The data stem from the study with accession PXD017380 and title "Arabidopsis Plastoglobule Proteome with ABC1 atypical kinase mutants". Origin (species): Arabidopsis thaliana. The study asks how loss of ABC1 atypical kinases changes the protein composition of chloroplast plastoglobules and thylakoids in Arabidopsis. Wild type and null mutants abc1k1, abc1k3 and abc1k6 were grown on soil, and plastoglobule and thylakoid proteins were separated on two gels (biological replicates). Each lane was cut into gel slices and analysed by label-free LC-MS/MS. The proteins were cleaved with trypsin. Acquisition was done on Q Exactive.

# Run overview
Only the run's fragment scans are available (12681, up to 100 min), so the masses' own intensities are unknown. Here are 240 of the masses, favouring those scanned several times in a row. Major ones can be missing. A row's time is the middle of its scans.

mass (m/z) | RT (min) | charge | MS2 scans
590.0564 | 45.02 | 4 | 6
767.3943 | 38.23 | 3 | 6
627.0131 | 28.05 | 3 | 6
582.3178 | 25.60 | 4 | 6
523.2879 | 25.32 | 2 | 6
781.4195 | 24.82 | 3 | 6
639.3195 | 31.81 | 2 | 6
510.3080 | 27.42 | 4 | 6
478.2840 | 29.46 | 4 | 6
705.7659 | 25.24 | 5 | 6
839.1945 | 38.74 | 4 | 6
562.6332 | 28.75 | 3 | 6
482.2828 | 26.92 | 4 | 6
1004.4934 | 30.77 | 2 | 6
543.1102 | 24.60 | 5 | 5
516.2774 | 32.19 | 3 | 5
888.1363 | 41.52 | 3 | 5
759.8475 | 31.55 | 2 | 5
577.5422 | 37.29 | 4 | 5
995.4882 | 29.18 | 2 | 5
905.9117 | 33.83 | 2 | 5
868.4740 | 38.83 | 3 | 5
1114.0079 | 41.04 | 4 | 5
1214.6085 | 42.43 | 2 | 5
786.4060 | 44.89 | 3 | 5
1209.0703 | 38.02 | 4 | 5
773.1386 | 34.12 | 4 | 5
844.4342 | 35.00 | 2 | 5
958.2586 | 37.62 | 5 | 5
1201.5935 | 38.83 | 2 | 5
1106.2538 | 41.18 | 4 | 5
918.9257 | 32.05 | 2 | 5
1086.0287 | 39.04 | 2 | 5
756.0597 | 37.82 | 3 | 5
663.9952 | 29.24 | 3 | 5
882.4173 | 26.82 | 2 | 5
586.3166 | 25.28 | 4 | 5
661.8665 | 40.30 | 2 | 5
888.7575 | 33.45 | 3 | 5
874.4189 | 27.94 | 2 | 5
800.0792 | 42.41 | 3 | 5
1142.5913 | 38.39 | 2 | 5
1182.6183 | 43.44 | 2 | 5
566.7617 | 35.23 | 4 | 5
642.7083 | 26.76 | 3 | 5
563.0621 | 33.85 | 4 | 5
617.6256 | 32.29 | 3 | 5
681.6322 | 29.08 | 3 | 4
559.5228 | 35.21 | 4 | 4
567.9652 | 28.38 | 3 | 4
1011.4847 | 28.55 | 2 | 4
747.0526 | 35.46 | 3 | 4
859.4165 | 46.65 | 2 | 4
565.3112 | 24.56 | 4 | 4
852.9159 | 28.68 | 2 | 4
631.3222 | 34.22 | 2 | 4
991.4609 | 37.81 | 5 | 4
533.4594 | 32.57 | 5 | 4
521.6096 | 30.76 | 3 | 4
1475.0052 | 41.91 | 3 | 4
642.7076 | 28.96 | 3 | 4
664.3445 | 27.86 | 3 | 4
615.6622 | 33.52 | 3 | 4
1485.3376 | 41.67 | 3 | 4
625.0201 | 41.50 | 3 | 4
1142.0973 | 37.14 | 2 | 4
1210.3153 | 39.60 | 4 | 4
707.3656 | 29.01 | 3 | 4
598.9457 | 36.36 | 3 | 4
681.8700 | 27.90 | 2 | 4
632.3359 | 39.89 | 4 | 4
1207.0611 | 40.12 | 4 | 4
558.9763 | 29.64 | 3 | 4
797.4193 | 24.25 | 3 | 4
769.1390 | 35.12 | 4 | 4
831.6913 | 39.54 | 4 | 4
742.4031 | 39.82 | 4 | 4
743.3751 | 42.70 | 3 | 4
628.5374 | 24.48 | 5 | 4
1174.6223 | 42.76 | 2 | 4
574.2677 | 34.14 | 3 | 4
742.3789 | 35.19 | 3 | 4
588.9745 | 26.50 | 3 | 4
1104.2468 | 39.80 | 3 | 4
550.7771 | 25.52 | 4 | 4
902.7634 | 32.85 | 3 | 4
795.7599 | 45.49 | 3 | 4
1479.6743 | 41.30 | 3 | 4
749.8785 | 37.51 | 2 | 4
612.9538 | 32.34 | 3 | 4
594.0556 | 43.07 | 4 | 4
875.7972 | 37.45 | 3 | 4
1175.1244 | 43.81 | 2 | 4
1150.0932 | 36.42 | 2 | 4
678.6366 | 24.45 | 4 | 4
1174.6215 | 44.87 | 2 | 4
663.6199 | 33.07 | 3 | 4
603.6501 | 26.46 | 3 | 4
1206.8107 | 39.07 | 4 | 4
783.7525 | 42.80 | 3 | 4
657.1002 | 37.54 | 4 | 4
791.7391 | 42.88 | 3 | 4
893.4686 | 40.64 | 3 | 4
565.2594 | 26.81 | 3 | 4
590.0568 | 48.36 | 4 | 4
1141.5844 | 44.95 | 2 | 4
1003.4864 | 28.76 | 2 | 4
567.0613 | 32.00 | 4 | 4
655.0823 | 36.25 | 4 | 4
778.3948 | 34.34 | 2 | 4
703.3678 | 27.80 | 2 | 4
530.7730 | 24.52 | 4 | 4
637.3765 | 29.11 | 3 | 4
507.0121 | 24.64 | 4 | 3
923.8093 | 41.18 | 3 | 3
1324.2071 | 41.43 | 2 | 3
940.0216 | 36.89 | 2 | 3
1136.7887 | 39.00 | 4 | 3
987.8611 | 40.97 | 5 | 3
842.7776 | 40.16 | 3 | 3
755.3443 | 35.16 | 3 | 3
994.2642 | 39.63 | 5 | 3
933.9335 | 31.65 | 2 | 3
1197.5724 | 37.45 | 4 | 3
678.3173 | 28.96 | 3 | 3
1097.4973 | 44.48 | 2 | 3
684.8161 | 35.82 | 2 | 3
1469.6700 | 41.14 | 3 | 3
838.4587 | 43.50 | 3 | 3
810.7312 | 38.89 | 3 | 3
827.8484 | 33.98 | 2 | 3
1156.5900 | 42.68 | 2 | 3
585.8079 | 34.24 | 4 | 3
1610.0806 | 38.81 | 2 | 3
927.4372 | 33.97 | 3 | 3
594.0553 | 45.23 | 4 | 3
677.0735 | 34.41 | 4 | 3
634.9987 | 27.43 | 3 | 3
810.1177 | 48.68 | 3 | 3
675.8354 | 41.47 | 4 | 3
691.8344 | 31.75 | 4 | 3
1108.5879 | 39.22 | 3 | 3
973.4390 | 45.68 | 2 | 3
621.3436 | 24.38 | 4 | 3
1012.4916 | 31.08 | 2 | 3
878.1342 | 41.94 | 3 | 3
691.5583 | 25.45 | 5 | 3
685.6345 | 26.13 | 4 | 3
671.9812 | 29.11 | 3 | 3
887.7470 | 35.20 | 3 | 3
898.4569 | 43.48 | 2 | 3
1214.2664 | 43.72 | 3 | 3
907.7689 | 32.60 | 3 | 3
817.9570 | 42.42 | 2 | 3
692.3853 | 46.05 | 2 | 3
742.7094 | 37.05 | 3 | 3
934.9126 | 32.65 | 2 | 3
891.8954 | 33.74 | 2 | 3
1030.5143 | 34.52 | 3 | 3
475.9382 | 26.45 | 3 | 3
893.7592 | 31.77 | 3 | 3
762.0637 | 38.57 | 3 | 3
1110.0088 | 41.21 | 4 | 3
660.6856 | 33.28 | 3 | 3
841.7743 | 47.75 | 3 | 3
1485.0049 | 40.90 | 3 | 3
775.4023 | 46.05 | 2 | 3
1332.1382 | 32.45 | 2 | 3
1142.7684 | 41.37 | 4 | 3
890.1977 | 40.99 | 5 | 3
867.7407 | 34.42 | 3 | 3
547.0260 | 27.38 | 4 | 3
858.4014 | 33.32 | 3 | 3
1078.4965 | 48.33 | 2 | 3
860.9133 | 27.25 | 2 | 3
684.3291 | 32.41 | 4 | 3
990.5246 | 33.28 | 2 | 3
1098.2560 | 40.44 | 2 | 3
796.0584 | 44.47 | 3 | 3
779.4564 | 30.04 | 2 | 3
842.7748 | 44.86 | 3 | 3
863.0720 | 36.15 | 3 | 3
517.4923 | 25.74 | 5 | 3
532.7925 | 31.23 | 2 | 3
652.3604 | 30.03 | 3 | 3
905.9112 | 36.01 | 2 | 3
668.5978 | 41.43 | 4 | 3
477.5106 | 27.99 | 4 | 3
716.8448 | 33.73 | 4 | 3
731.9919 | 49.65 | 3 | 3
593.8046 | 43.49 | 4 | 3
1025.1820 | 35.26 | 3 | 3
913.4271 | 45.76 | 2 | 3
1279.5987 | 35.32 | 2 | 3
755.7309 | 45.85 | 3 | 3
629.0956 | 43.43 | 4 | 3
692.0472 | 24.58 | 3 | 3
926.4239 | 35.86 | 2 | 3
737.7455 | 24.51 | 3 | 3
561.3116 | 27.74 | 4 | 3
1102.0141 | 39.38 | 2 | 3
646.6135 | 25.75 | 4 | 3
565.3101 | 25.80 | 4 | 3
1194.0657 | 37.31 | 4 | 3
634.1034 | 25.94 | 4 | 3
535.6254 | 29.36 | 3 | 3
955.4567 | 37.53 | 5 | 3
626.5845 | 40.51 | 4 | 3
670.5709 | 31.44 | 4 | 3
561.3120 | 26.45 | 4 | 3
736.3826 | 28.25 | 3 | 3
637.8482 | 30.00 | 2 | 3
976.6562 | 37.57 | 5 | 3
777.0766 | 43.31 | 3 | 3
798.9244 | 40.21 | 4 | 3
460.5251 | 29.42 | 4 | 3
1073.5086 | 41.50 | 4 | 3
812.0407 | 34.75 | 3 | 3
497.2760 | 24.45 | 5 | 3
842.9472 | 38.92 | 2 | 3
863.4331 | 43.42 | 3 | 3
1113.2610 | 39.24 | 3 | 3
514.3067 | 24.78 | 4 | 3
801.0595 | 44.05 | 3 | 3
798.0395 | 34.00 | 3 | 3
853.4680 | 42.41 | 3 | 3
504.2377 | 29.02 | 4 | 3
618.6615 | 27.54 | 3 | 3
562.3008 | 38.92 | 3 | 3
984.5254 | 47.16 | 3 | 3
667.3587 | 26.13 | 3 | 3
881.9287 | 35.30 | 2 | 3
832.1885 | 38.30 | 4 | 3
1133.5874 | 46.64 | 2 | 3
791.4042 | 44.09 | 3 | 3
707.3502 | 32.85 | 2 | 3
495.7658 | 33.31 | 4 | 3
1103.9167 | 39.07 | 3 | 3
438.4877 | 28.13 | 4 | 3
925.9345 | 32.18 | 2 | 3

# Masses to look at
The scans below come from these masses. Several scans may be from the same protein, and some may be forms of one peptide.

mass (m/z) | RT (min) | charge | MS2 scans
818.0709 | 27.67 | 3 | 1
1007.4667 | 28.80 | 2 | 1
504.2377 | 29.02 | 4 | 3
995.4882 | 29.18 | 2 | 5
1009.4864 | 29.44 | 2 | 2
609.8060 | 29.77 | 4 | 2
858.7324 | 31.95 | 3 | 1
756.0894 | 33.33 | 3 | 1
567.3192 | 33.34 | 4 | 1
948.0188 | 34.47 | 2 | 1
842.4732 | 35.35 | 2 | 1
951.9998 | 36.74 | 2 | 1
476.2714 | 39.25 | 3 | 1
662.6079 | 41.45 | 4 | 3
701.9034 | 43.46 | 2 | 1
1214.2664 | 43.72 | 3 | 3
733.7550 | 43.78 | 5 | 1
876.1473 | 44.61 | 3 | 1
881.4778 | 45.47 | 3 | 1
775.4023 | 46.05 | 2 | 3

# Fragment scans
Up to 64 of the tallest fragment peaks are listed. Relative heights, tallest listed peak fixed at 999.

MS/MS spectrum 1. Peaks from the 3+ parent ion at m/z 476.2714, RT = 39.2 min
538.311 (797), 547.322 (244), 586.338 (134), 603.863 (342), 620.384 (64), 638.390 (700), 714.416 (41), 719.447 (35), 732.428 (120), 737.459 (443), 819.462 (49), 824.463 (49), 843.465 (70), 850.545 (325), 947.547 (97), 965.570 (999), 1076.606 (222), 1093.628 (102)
Fragment ions:
538.311,y9-H2O^2
547.322,y9^2
603.863,y10^2
620.384,y5-H2O
638.390,y5
719.447,y6-H2O
737.459,y6
850.545,y7
965.570,y8
1076.606,y9-NH3
1093.628,y9
Candidates:
1. GYLQDLVYKLSK (confident, 99%)
From: Thylakoid lumenal 16.5 kDa protein, chloroplastic (At4g02530, O22773)

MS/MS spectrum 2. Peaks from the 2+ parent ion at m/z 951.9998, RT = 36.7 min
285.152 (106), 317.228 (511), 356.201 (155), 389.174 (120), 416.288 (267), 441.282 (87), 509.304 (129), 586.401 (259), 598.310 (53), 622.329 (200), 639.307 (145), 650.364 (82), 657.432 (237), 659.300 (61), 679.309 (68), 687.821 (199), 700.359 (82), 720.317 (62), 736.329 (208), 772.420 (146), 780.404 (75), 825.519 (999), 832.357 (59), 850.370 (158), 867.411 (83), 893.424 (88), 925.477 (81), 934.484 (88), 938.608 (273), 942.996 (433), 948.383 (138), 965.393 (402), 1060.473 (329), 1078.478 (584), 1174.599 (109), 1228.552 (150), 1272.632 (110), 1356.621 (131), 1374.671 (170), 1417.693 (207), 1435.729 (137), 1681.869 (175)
Fragment ions:
285.152,b3
416.288,y4
586.401,y6
657.432,y7
736.329,b7
825.519,y9
832.357,b8-H2O
850.370,b8
938.608,y10
942.996,precursor-H2O^2
965.393,b9
1060.473,b10-H2O
1078.478,b10
1228.552,b12-H2O
1356.621,b14-H2O
1417.693,y14-NH3
1681.869,b17-H2O
Candidates:
1. VGQAIENNDLPAAGLVLGK, carrying an aluminium ion in place of three protons (+23.958 Da) at an undetermined site (possible, 40%)
2. something unlisted (possible, 60%)
From: Thylakoid lumenal 16.5 kDa protein, chloroplastic (At4g02530, O22773), if the peptide is right

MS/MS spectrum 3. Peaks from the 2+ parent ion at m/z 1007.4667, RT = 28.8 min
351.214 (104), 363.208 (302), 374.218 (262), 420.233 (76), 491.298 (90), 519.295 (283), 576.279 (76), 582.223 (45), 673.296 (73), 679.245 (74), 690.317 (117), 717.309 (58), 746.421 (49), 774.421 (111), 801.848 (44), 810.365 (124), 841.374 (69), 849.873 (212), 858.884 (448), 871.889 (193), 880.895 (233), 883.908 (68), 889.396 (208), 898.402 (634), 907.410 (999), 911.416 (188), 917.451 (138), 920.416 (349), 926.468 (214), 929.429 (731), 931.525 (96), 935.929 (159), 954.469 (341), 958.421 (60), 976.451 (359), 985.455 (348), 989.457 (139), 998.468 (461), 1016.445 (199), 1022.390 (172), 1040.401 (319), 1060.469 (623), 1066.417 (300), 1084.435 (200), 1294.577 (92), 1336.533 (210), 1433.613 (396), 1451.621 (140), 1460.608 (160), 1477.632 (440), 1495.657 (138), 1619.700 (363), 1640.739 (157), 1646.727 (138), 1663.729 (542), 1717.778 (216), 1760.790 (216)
Fragment ions: none
Candidates: unknown

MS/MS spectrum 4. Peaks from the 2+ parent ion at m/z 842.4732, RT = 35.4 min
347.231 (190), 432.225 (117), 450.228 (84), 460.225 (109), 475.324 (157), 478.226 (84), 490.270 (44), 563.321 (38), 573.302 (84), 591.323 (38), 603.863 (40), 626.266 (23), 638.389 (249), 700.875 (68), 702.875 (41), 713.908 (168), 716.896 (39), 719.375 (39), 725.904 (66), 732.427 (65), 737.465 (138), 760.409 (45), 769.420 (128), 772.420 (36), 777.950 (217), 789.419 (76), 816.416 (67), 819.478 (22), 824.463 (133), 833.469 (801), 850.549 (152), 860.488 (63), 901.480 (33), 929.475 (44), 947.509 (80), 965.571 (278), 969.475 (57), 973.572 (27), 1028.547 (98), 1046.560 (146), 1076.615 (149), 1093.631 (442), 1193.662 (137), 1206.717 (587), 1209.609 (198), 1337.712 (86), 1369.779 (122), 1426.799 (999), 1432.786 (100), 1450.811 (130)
Against scan 1, this peptide measures about 257.14 Da heavier. Shared peaks include scan 1's y5, y6, y7, y8, y9 and y10^2.
Fragment ions:
347.231,y3
460.225,b4-H2O
475.324,y4
478.226,b4
563.321,a5
573.302,b5-H2O
591.323,b5
603.863,y10^2
638.389,y5
713.908,y12^2
716.896,b12-H2O^2
719.375,b6
725.904,b12^2
737.465,y6
760.409,b13-H2O^2
769.420,b13^2
777.950,y13^2
833.469,precursor-H2O^2
850.549,y7
929.475,b8-H2O
965.571,y8
1028.547,b9-H2O
1046.560,b9
1076.615,y9-NH3
1093.631,y9
1206.717,y10
1209.609,b10
1337.712,b11
1369.779,y11
1426.799,y12
1432.786,b12-H2O
1450.811,b12
Candidates:
1. EKGYLQDLVYKLSK (confident, 99%)
From: Thylakoid lumenal 16.5 kDa protein, chloroplastic (At4g02530, O22773)

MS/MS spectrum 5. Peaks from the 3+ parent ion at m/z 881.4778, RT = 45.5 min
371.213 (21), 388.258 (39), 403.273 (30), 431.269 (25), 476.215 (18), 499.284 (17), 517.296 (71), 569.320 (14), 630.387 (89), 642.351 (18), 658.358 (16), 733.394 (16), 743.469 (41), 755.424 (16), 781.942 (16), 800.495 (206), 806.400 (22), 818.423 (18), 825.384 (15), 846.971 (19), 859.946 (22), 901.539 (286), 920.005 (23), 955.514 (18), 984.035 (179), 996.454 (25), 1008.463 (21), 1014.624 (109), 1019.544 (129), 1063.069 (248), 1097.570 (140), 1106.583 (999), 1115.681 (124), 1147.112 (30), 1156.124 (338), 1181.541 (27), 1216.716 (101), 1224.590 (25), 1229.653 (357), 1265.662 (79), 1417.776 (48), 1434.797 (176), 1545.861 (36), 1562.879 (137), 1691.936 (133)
Fragment ions:
388.258,y3
403.273,a4
431.269,b4
476.215,EKW[Dioxidation] internal
499.284,y4-H2O
517.296,y4
630.387,y5
658.358,b7-H2O
733.394,b8
743.469,y6
781.942,y13^2
800.495,y7
806.400,b15-NH3^2
901.539,y8
920.005,y15^2
955.514,y16^2
984.035,y17^2
1014.624,y9
1019.544,y18^2
1063.069,y19^2
1097.570,y20-H2O^2
1106.583,y20^2
1115.681,y10
1147.112,y21-H2O^2
1156.124,y21^2
1216.716,y11
1229.653,y22^2
1417.776,y12-NH3
1434.797,y12
1545.861,y13-NH3
1562.879,y13
1691.936,y14
Candidates:
1. LAFVSSAGAFEKW[Dioxidation]TTLTGLLEQLK (probable, 90%)
From: Thylakoid lumenal 16.5 kDa protein, chloroplastic (At4g02530, O22773)

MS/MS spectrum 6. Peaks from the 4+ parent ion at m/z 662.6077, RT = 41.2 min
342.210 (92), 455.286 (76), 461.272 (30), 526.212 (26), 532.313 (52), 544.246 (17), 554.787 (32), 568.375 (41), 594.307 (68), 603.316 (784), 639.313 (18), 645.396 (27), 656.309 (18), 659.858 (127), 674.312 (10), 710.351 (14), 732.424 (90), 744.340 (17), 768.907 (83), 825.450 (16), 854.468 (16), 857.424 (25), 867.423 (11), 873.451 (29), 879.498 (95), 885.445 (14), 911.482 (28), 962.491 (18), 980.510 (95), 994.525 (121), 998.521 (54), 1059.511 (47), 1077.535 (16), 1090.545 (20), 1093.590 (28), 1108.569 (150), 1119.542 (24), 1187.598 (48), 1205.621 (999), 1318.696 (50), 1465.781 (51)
Fragment ions:
594.307,y9-H2O^2
603.316,y9^2
659.858,y10^2
1187.598,b11
1205.621,y9
1318.696,y10
Candidates:
1. MLQYPPSVVATAAIWILM[Oxidation]EDKVR (possible, 60%)
2. something unlisted (possible, 40%)
From: Cyclin-like domain-containing protein (C24_LOCUS20899, A0A5S9Y0X7), if the peptide is right

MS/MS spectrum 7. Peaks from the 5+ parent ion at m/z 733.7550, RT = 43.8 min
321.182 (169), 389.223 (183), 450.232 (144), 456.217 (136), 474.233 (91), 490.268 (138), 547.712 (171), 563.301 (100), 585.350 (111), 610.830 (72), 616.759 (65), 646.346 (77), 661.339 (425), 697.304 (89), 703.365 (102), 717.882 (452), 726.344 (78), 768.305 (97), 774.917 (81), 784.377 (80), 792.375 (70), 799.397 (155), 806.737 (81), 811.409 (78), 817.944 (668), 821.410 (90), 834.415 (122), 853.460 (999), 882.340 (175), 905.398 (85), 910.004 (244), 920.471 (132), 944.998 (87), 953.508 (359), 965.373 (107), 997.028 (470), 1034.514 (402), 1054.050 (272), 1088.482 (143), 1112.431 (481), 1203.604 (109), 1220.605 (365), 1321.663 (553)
Fragment ions:
321.182,y3
563.301,y5
661.339,y12^2
717.882,y13^2
768.305,b7
792.375,y7
817.944,y15^2
853.460,y16^2
882.340,b8
910.004,y17^2
920.471,y8
944.998,y18-NH3^2
953.508,y18^2
965.373,b9-H2O
997.028,y19^2
1034.514,y9
1054.050,y20^2
1112.431,b10
1203.604,y11-NH3
1220.605,y11
1321.663,y12
Candidates:
1. LSTSPEENTEVEAFNSSLASLITSVNKNDIESSK with an aluminium ion in place of three protons (+23.958 Da); the site is not settled (probable, 90%)
From: Thylakoid lumenal 16.5 kDa protein, chloroplastic (At4g02530, O22773)

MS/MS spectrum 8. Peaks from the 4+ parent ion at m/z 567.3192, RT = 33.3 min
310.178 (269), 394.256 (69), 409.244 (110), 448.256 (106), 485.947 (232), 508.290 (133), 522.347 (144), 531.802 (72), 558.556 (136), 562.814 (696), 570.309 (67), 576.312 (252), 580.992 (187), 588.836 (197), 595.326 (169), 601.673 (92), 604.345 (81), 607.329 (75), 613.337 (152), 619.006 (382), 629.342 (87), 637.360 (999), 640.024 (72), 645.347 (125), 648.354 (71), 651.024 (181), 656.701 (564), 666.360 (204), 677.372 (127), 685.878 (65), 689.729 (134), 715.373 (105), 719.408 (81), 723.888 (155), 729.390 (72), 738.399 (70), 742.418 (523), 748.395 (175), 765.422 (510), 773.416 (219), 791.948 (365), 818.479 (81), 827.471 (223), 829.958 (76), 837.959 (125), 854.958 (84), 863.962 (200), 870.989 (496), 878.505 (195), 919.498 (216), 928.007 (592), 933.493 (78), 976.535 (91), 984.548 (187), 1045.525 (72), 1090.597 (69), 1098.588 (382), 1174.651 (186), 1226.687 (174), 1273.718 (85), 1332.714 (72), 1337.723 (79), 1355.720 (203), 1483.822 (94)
Fragment ions:
310.178,y2
409.244,y3
508.290,b5-H2O
562.814,precursor-H2O^4
580.992,y15^3
595.326,b6-H2O
604.345,b12-H2O^2
613.337,b6
619.006,y16^3
637.360,y5
656.701,y17^3
666.360,b7-H2O
685.878,b13-H2O^2
689.729,y18^3
742.418,y12^2
748.395,y6-NH3
765.422,y6
791.948,y13^2
827.471,y14^2
863.962,b16-H2O^2
870.989,y15^2
878.505,y7
919.498,y16-NH3^2
928.007,y16^2
984.548,y17^2
1098.588,y9
1226.687,y10
1337.723,y11-H2O
1355.720,y11
1483.822,y12
Candidates:
1. QAVLNSAVKEKGYLQDLVYK (confident, 99%)
From: Thylakoid lumenal 16.5 kDa protein, chloroplastic (At4g02530, O22773)

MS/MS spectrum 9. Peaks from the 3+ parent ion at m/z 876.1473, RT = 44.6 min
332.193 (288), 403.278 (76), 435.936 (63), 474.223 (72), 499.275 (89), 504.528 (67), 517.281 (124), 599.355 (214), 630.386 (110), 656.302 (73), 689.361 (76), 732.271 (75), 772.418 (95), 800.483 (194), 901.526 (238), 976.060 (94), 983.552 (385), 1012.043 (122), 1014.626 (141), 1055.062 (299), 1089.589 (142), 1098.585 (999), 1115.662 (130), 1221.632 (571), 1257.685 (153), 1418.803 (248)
Fragment ions:
332.193,b3
630.386,y5
800.483,y7
901.526,y8
1014.626,y9
1055.062,y19^2
1089.589,y20-H2O^2
1098.585,y20^2
1115.662,y10
1221.632,y22^2
1418.803,y12
Candidates:
1. LAFVSSAGAFEKW[Oxidation]TTLTGLLEQLK (possible, 40%)
2. something unlisted (possible, 60%)
From: Thylakoid lumenal 16.5 kDa protein, chloroplastic (At4g02530, O22773), if the peptide is right

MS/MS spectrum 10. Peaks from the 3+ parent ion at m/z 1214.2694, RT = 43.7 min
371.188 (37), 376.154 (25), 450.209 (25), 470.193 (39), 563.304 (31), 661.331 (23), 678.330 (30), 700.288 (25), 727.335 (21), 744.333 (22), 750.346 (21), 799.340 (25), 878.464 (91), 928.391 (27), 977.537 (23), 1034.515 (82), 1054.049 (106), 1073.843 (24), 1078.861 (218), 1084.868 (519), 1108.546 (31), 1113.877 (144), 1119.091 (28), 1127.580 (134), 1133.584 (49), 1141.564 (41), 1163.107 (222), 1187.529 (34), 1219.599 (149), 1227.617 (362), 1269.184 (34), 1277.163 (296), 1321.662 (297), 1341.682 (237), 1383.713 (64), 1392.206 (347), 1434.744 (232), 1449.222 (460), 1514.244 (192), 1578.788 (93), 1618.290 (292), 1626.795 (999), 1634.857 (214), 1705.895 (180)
Against scan 7, this peptide measures about 23.95 Da lighter. Recurring here: scan 7's y5, y9, y12, y12^2 and y20^2.
Fragment ions:
371.188,b4-H2O
563.304,y5
661.331,y12^2
678.330,y6
744.333,b7
1034.515,y9
1054.049,y20^2
1113.877,y31^3
1127.580,y21^2
1133.584,y10
1163.107,y22^2
1187.529,b11
1227.617,y23^2
1277.163,y24^2
1321.662,y12
1341.682,y25^2
1392.206,y26^2
1434.744,y13
1449.222,y27^2
1618.290,y30-NH3^2
1626.795,y30^2
1634.857,y15
1705.895,y16
Candidates:
1. LSTSPEENTEVEAFNSSLASLITSVNKNDIESSK (confident, 99%)
From: Thylakoid lumenal 16.5 kDa protein, chloroplastic (At4g02530, O22773)

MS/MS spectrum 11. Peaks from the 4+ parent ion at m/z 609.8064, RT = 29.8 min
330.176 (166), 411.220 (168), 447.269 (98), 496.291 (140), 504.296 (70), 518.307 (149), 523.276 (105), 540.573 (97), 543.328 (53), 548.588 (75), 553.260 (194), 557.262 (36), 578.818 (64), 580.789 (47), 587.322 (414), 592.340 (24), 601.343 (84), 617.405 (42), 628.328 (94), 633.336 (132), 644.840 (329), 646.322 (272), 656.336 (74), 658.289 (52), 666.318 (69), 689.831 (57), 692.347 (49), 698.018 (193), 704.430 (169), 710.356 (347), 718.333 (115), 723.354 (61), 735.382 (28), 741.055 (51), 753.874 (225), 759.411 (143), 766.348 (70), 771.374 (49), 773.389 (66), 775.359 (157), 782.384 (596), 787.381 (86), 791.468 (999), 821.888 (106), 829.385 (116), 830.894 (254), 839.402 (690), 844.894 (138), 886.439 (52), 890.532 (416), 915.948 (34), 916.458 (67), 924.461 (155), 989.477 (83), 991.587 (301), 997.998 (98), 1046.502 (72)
Fragment ions:
447.269,y4
518.307,y5
578.818,y11-NH3^2
587.322,y11^2
633.336,y6
644.840,y12^2
646.322,b6
698.018,y20^3
710.356,y13^2
753.874,y14^2
759.411,b7
773.389,y15-H2O^2
782.384,y15^2
830.894,y16-NH3^2
839.402,y16^2
886.439,y9-H2O
915.948,y18-NH3^2
916.458,y18-NH3^2 isotope
924.461,y18^2
989.477,y19-NH3^2
997.998,y19^2
Candidates:
1. TDKPFGINGSMDLRDGVDASGRK (confident, 99%)
From: Photosystem II 10 kDa polypeptide, chloroplastic (PSBR, P27202)

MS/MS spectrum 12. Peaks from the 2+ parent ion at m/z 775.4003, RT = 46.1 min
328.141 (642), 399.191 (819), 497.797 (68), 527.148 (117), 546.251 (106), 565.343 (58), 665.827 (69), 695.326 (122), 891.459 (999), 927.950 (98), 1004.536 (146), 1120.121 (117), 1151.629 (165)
Fragment ions: none
Candidates: not identified

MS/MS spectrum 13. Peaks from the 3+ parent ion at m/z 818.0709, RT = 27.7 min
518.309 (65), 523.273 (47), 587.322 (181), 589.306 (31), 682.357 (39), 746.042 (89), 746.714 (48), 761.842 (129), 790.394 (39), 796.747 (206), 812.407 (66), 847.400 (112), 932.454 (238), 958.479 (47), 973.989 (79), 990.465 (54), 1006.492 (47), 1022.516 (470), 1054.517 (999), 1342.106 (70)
Compared with scan 11, this peptide measures about 15.99 Da heavier. Recurring here: that scan's y5 and y11^2. Moved by the same mass, divided by the ion's charge: scan 11's y15^2 to 790.394, y16^2 to 847.400, y18^2 to 932.454.
Fragment ions:
518.309,y5
587.322,y11^2
589.306,b5
746.042,y21^3
790.394,y15^2
812.407,precursor-NH3^3
847.400,y16^2
932.454,y18^2
1022.516,y20-CH4SO^2
1054.517,y20^2
Candidates:
1. TDKPFGINGSM[Oxidation]DLRDGVDASGRK (probable, 90%)
From: Photosystem II 10 kDa polypeptide, chloroplastic (PSBR, P27202)

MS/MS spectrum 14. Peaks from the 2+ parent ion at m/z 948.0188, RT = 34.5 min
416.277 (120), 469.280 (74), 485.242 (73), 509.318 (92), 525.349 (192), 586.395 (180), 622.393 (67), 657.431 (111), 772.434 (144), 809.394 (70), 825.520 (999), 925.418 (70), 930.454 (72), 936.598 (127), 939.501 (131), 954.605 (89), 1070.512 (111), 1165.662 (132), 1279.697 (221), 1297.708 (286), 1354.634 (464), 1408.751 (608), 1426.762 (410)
Fragment ions: none
Candidates: no peptide assigned

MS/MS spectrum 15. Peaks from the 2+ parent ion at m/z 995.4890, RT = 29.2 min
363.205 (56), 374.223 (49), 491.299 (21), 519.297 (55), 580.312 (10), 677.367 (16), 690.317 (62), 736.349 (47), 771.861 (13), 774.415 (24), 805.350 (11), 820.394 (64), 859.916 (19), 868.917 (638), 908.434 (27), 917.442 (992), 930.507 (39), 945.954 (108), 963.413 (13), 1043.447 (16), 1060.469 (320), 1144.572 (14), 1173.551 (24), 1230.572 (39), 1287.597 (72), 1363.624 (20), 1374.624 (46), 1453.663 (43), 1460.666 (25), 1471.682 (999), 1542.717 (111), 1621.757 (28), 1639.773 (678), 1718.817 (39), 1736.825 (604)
Fragment ions:
363.205,PPPA internal
491.299,a6
519.297,b6
690.317,y6
736.349,y15^2
771.861,y16^2
805.350,y7
820.394,y17^2
859.916,y18-H2O^2
868.917,y18^2
908.434,y19-H2O^2
917.442,y19^2
930.507,b11
945.954,y20^2
963.413,y9
1043.447,y10-NH3
1060.469,y10
1173.551,y11
1230.572,y12
1287.597,y13
1374.624,y14
1453.663,y15-H2O
1471.682,y15
1542.717,y16
1621.757,y17-H2O
1639.773,y17
1718.817,y18-H2O
1736.825,y18
Candidates:
1. VGPPPAPSGGLPGTDNSDQAR (confident, 99%)
From: 16 kDa subunit of oxygen evolving system of photosystem II (At4g21280, A0A178UY46)

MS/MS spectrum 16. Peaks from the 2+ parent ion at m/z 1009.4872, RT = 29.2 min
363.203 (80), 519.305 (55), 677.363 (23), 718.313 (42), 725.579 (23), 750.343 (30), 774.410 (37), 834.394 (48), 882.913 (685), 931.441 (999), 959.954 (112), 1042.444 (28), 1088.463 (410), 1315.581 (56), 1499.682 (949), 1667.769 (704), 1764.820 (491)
Fragment ions:
363.203,PPPA internal
718.313,y6
750.343,y15^2
834.394,y17^2
882.913,y18^2
931.441,y19^2
959.954,y20^2
1088.463,y10
1315.581,y13
1499.682,y15
1667.769,y17
1764.820,y18
Candidates:
1. VGPPPAPSGGLPGTDNS[Formyl]DQAR (unlikely, 35%)
2. something unlisted (likely, 65%)
From: 16 kDa subunit of oxygen evolving system of photosystem II (At4g21280, A0A178UY46), if the peptide is right

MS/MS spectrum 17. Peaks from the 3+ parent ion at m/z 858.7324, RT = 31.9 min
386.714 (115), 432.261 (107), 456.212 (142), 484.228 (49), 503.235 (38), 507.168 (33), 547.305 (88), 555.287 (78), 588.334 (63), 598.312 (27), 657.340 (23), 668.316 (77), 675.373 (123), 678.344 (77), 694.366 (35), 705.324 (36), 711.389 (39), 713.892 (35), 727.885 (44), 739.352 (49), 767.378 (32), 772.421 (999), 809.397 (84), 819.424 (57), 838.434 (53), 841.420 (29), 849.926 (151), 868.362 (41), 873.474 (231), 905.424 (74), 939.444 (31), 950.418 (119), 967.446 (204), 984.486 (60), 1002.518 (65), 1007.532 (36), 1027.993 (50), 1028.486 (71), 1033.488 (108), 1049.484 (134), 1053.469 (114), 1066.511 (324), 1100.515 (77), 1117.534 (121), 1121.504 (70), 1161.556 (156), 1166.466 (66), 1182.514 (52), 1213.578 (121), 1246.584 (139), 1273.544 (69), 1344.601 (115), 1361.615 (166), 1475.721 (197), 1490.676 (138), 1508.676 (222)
Fragment ions:
386.714,y8^2
456.212,PSGVD internal
484.228,b9^2
588.334,y6
675.373,y7
694.366,PHNVVF internal
772.421,y8
868.362,b8
873.474,y9
939.444,a9
950.418,b17^2
967.446,b9
984.486,y10-H2O
1002.518,y10
1027.993,y19^2
1049.484,b10-NH3
1066.511,b10
1100.515,y11-NH3
1117.534,y11
1213.578,b11
1246.584,y12
1344.601,y13-NH3
1361.615,y13
1490.676,y14-H2O
1508.676,y14
Candidates:
1. NNAGYPHNVVFDEDETPSGVDVAK (likely, 75%)
2. something unlisted (unlikely, 25%)

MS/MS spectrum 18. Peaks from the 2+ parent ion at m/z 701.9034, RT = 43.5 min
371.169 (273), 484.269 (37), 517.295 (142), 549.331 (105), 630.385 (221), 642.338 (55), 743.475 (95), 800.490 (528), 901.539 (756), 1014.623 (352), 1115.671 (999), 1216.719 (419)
Compared with scan 5, the neutral mass is about 1239.62 Da lighter. The peaks in common include scan 5's y4, y5, y6, y7, y8, y9, y10 and y11.
Fragment ions:
371.169,b3-H2O
517.295,y4
549.331,y10-H2O^2
630.385,y5
743.475,y6
800.490,y7
901.539,y8
1014.623,y9
1115.671,y10
1216.719,y11
Candidates:
1. WTTLTGLLEQLK (confident, 99%)
From: Thylakoid lumenal 16.5 kDa protein, chloroplastic (At4g02530, O22773)

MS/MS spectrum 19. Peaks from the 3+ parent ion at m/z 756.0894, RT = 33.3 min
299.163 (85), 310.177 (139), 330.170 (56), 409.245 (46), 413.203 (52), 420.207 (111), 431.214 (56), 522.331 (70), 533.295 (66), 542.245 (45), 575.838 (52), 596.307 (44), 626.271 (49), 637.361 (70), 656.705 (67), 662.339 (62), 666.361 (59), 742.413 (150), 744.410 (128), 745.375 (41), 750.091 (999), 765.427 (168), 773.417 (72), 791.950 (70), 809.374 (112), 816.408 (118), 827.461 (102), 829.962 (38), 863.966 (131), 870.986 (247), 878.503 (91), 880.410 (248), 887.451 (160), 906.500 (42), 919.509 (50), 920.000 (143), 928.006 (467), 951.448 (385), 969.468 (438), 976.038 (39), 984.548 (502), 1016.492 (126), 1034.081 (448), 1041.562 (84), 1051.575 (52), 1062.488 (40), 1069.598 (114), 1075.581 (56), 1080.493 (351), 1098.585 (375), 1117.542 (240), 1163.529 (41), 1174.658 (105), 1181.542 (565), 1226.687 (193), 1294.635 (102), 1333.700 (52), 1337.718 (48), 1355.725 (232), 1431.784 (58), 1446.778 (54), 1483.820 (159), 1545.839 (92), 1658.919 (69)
Same neutral mass as scan 8, at another charge and at about the same time. Shared peaks include scan 8's y12, y12^2, y13^2, y14^2, y15^2, y16^2, y17^2 and y17^3.
Fragment ions:
310.177,y2
409.245,y3
522.331,y4
575.838,b11-H2O^2
596.307,b6-NH3
637.361,y5
656.705,y17^3
666.361,b7-H2O
742.413,y12^2
750.091,precursor-H2O^3
791.950,y13^2
827.461,y14^2
863.966,b16-H2O^2
870.986,y15^2
878.503,y7
928.006,y16^2
976.038,y17-NH3^2
984.548,y17^2
1034.081,y18^2
1041.562,y8
1051.575,b19-H2O^2
1069.598,y19^2
1098.585,y9
1226.687,y10
1337.718,y11-H2O
1355.725,y11
1483.820,y12
Candidates:
1. QAVLNSAVKEKGYLQDLVYK (confident, 99%)
From: Thylakoid lumenal 16.5 kDa protein, chloroplastic (At4g02530, O22773)

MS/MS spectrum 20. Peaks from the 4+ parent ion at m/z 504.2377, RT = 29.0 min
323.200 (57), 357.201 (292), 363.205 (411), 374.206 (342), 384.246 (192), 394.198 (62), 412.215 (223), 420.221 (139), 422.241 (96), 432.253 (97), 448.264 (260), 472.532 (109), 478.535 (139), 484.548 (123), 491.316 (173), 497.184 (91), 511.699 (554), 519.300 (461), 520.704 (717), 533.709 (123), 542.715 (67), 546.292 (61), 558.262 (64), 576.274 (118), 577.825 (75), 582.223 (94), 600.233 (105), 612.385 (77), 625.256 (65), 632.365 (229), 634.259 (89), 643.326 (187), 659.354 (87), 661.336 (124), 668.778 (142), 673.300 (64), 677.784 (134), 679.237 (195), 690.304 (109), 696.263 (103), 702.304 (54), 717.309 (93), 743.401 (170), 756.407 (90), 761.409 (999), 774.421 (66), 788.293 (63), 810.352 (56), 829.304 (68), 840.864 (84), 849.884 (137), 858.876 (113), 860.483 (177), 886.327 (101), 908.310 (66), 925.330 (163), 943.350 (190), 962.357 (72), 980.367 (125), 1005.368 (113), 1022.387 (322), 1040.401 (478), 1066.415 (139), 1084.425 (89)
Fragment ions:
519.300,b6
533.709,y10-H2O^2
542.715,y10^2
558.262,y5-H2O
576.274,y5
673.300,y6-NH3
829.304,y7
1066.415,y10-H2O
1084.425,y10
Candidates:
1. VGPPPAPSGGLPGTDNSDQAR, carrying an aluminium ion in place of three protons (+23.958 Da) at an undetermined site (possible, 40%)
2. something unlisted (possible, 60%)
From: 16 kDa subunit of oxygen evolving system of photosystem II (At4g21280, A0A178UY46), if the peptide is right

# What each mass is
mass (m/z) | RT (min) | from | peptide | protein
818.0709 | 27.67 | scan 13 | TDKPFGINGSM[Oxidation]DLRDGVDASGRK | PSBR
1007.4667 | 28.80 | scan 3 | unknown | -
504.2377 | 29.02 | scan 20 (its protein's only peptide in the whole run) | VGPPPAPSGGLPGTDNSDQAR, carrying an aluminium ion in place of three protons (+23.958 Da) at an undetermined site (only a guess) | 16 kDa subunit of oxygen evolving system of photosystem II (A0A178UY46), if the peptide is right (rests on one peptide)
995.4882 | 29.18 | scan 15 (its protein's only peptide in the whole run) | VGPPPAPSGGLPGTDNSDQAR | 16 kDa subunit of oxygen evolving system of photosystem II (A0A178UY46) (rests on one peptide)
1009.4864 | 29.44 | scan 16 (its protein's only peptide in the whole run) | VGPPPAPSGGLPGTDNS[Formyl]DQAR (only a guess) | 16 kDa subunit of oxygen evolving system of photosystem II (A0A178UY46), if the peptide is right (rests on one peptide)
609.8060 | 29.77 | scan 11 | TDKPFGINGSMDLRDGVDASGRK | PSBR
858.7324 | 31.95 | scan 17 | NNAGYPHNVVFDEDETPSGVDVAK (uncertain) | -
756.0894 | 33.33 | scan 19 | QAVLNSAVKEKGYLQDLVYK | At4g02530
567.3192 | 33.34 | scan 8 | QAVLNSAVKEKGYLQDLVYK | At4g02530
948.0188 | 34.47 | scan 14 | unknown | -
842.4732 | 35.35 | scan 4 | EKGYLQDLVYKLSK | At4g02530
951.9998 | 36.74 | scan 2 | VGQAIENNDLPAAGLVLGK with an aluminium ion in place of three protons (+23.958 Da); the site is not settled (only a guess) | At4g02530, if the peptide is right
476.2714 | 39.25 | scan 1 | GYLQDLVYKLSK | At4g02530
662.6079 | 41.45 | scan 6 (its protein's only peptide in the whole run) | MLQYPPSVVATAAIWILM[Oxidation]EDKVR (uncertain) | Cyclin-like domain-containing protein (A0A5S9Y0X7), if the peptide is right (rests on one peptide)
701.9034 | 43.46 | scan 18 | WTTLTGLLEQLK | At4g02530
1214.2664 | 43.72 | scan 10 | LSTSPEENTEVEAFNSSLASLITSVNKNDIESSK | At4g02530
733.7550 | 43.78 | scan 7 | LSTSPEENTEVEAFNSSLASLITSVNKNDIESSK plus an aluminium ion in place of three protons (+23.958 Da), site not determined | At4g02530
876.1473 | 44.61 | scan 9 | LAFVSSAGAFEKW[Oxidation]TTLTGLLEQLK (only a guess) | At4g02530, if the peptide is right
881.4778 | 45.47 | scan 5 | LAFVSSAGAFEKW[Dioxidation]TTLTGLLEQLK | At4g02530
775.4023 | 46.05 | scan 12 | unknown | -

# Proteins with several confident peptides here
- Scans 1, 4, 5, 7, 8, 10, 18 and 19: 6 peptides of Thylakoid lumenal 16.5 kDa protein, chloroplastic (At4g02530, O22773). These scans cover residues 99-121 and 157-214 of its 216 residues. Scans 2 and 9 may belong here too.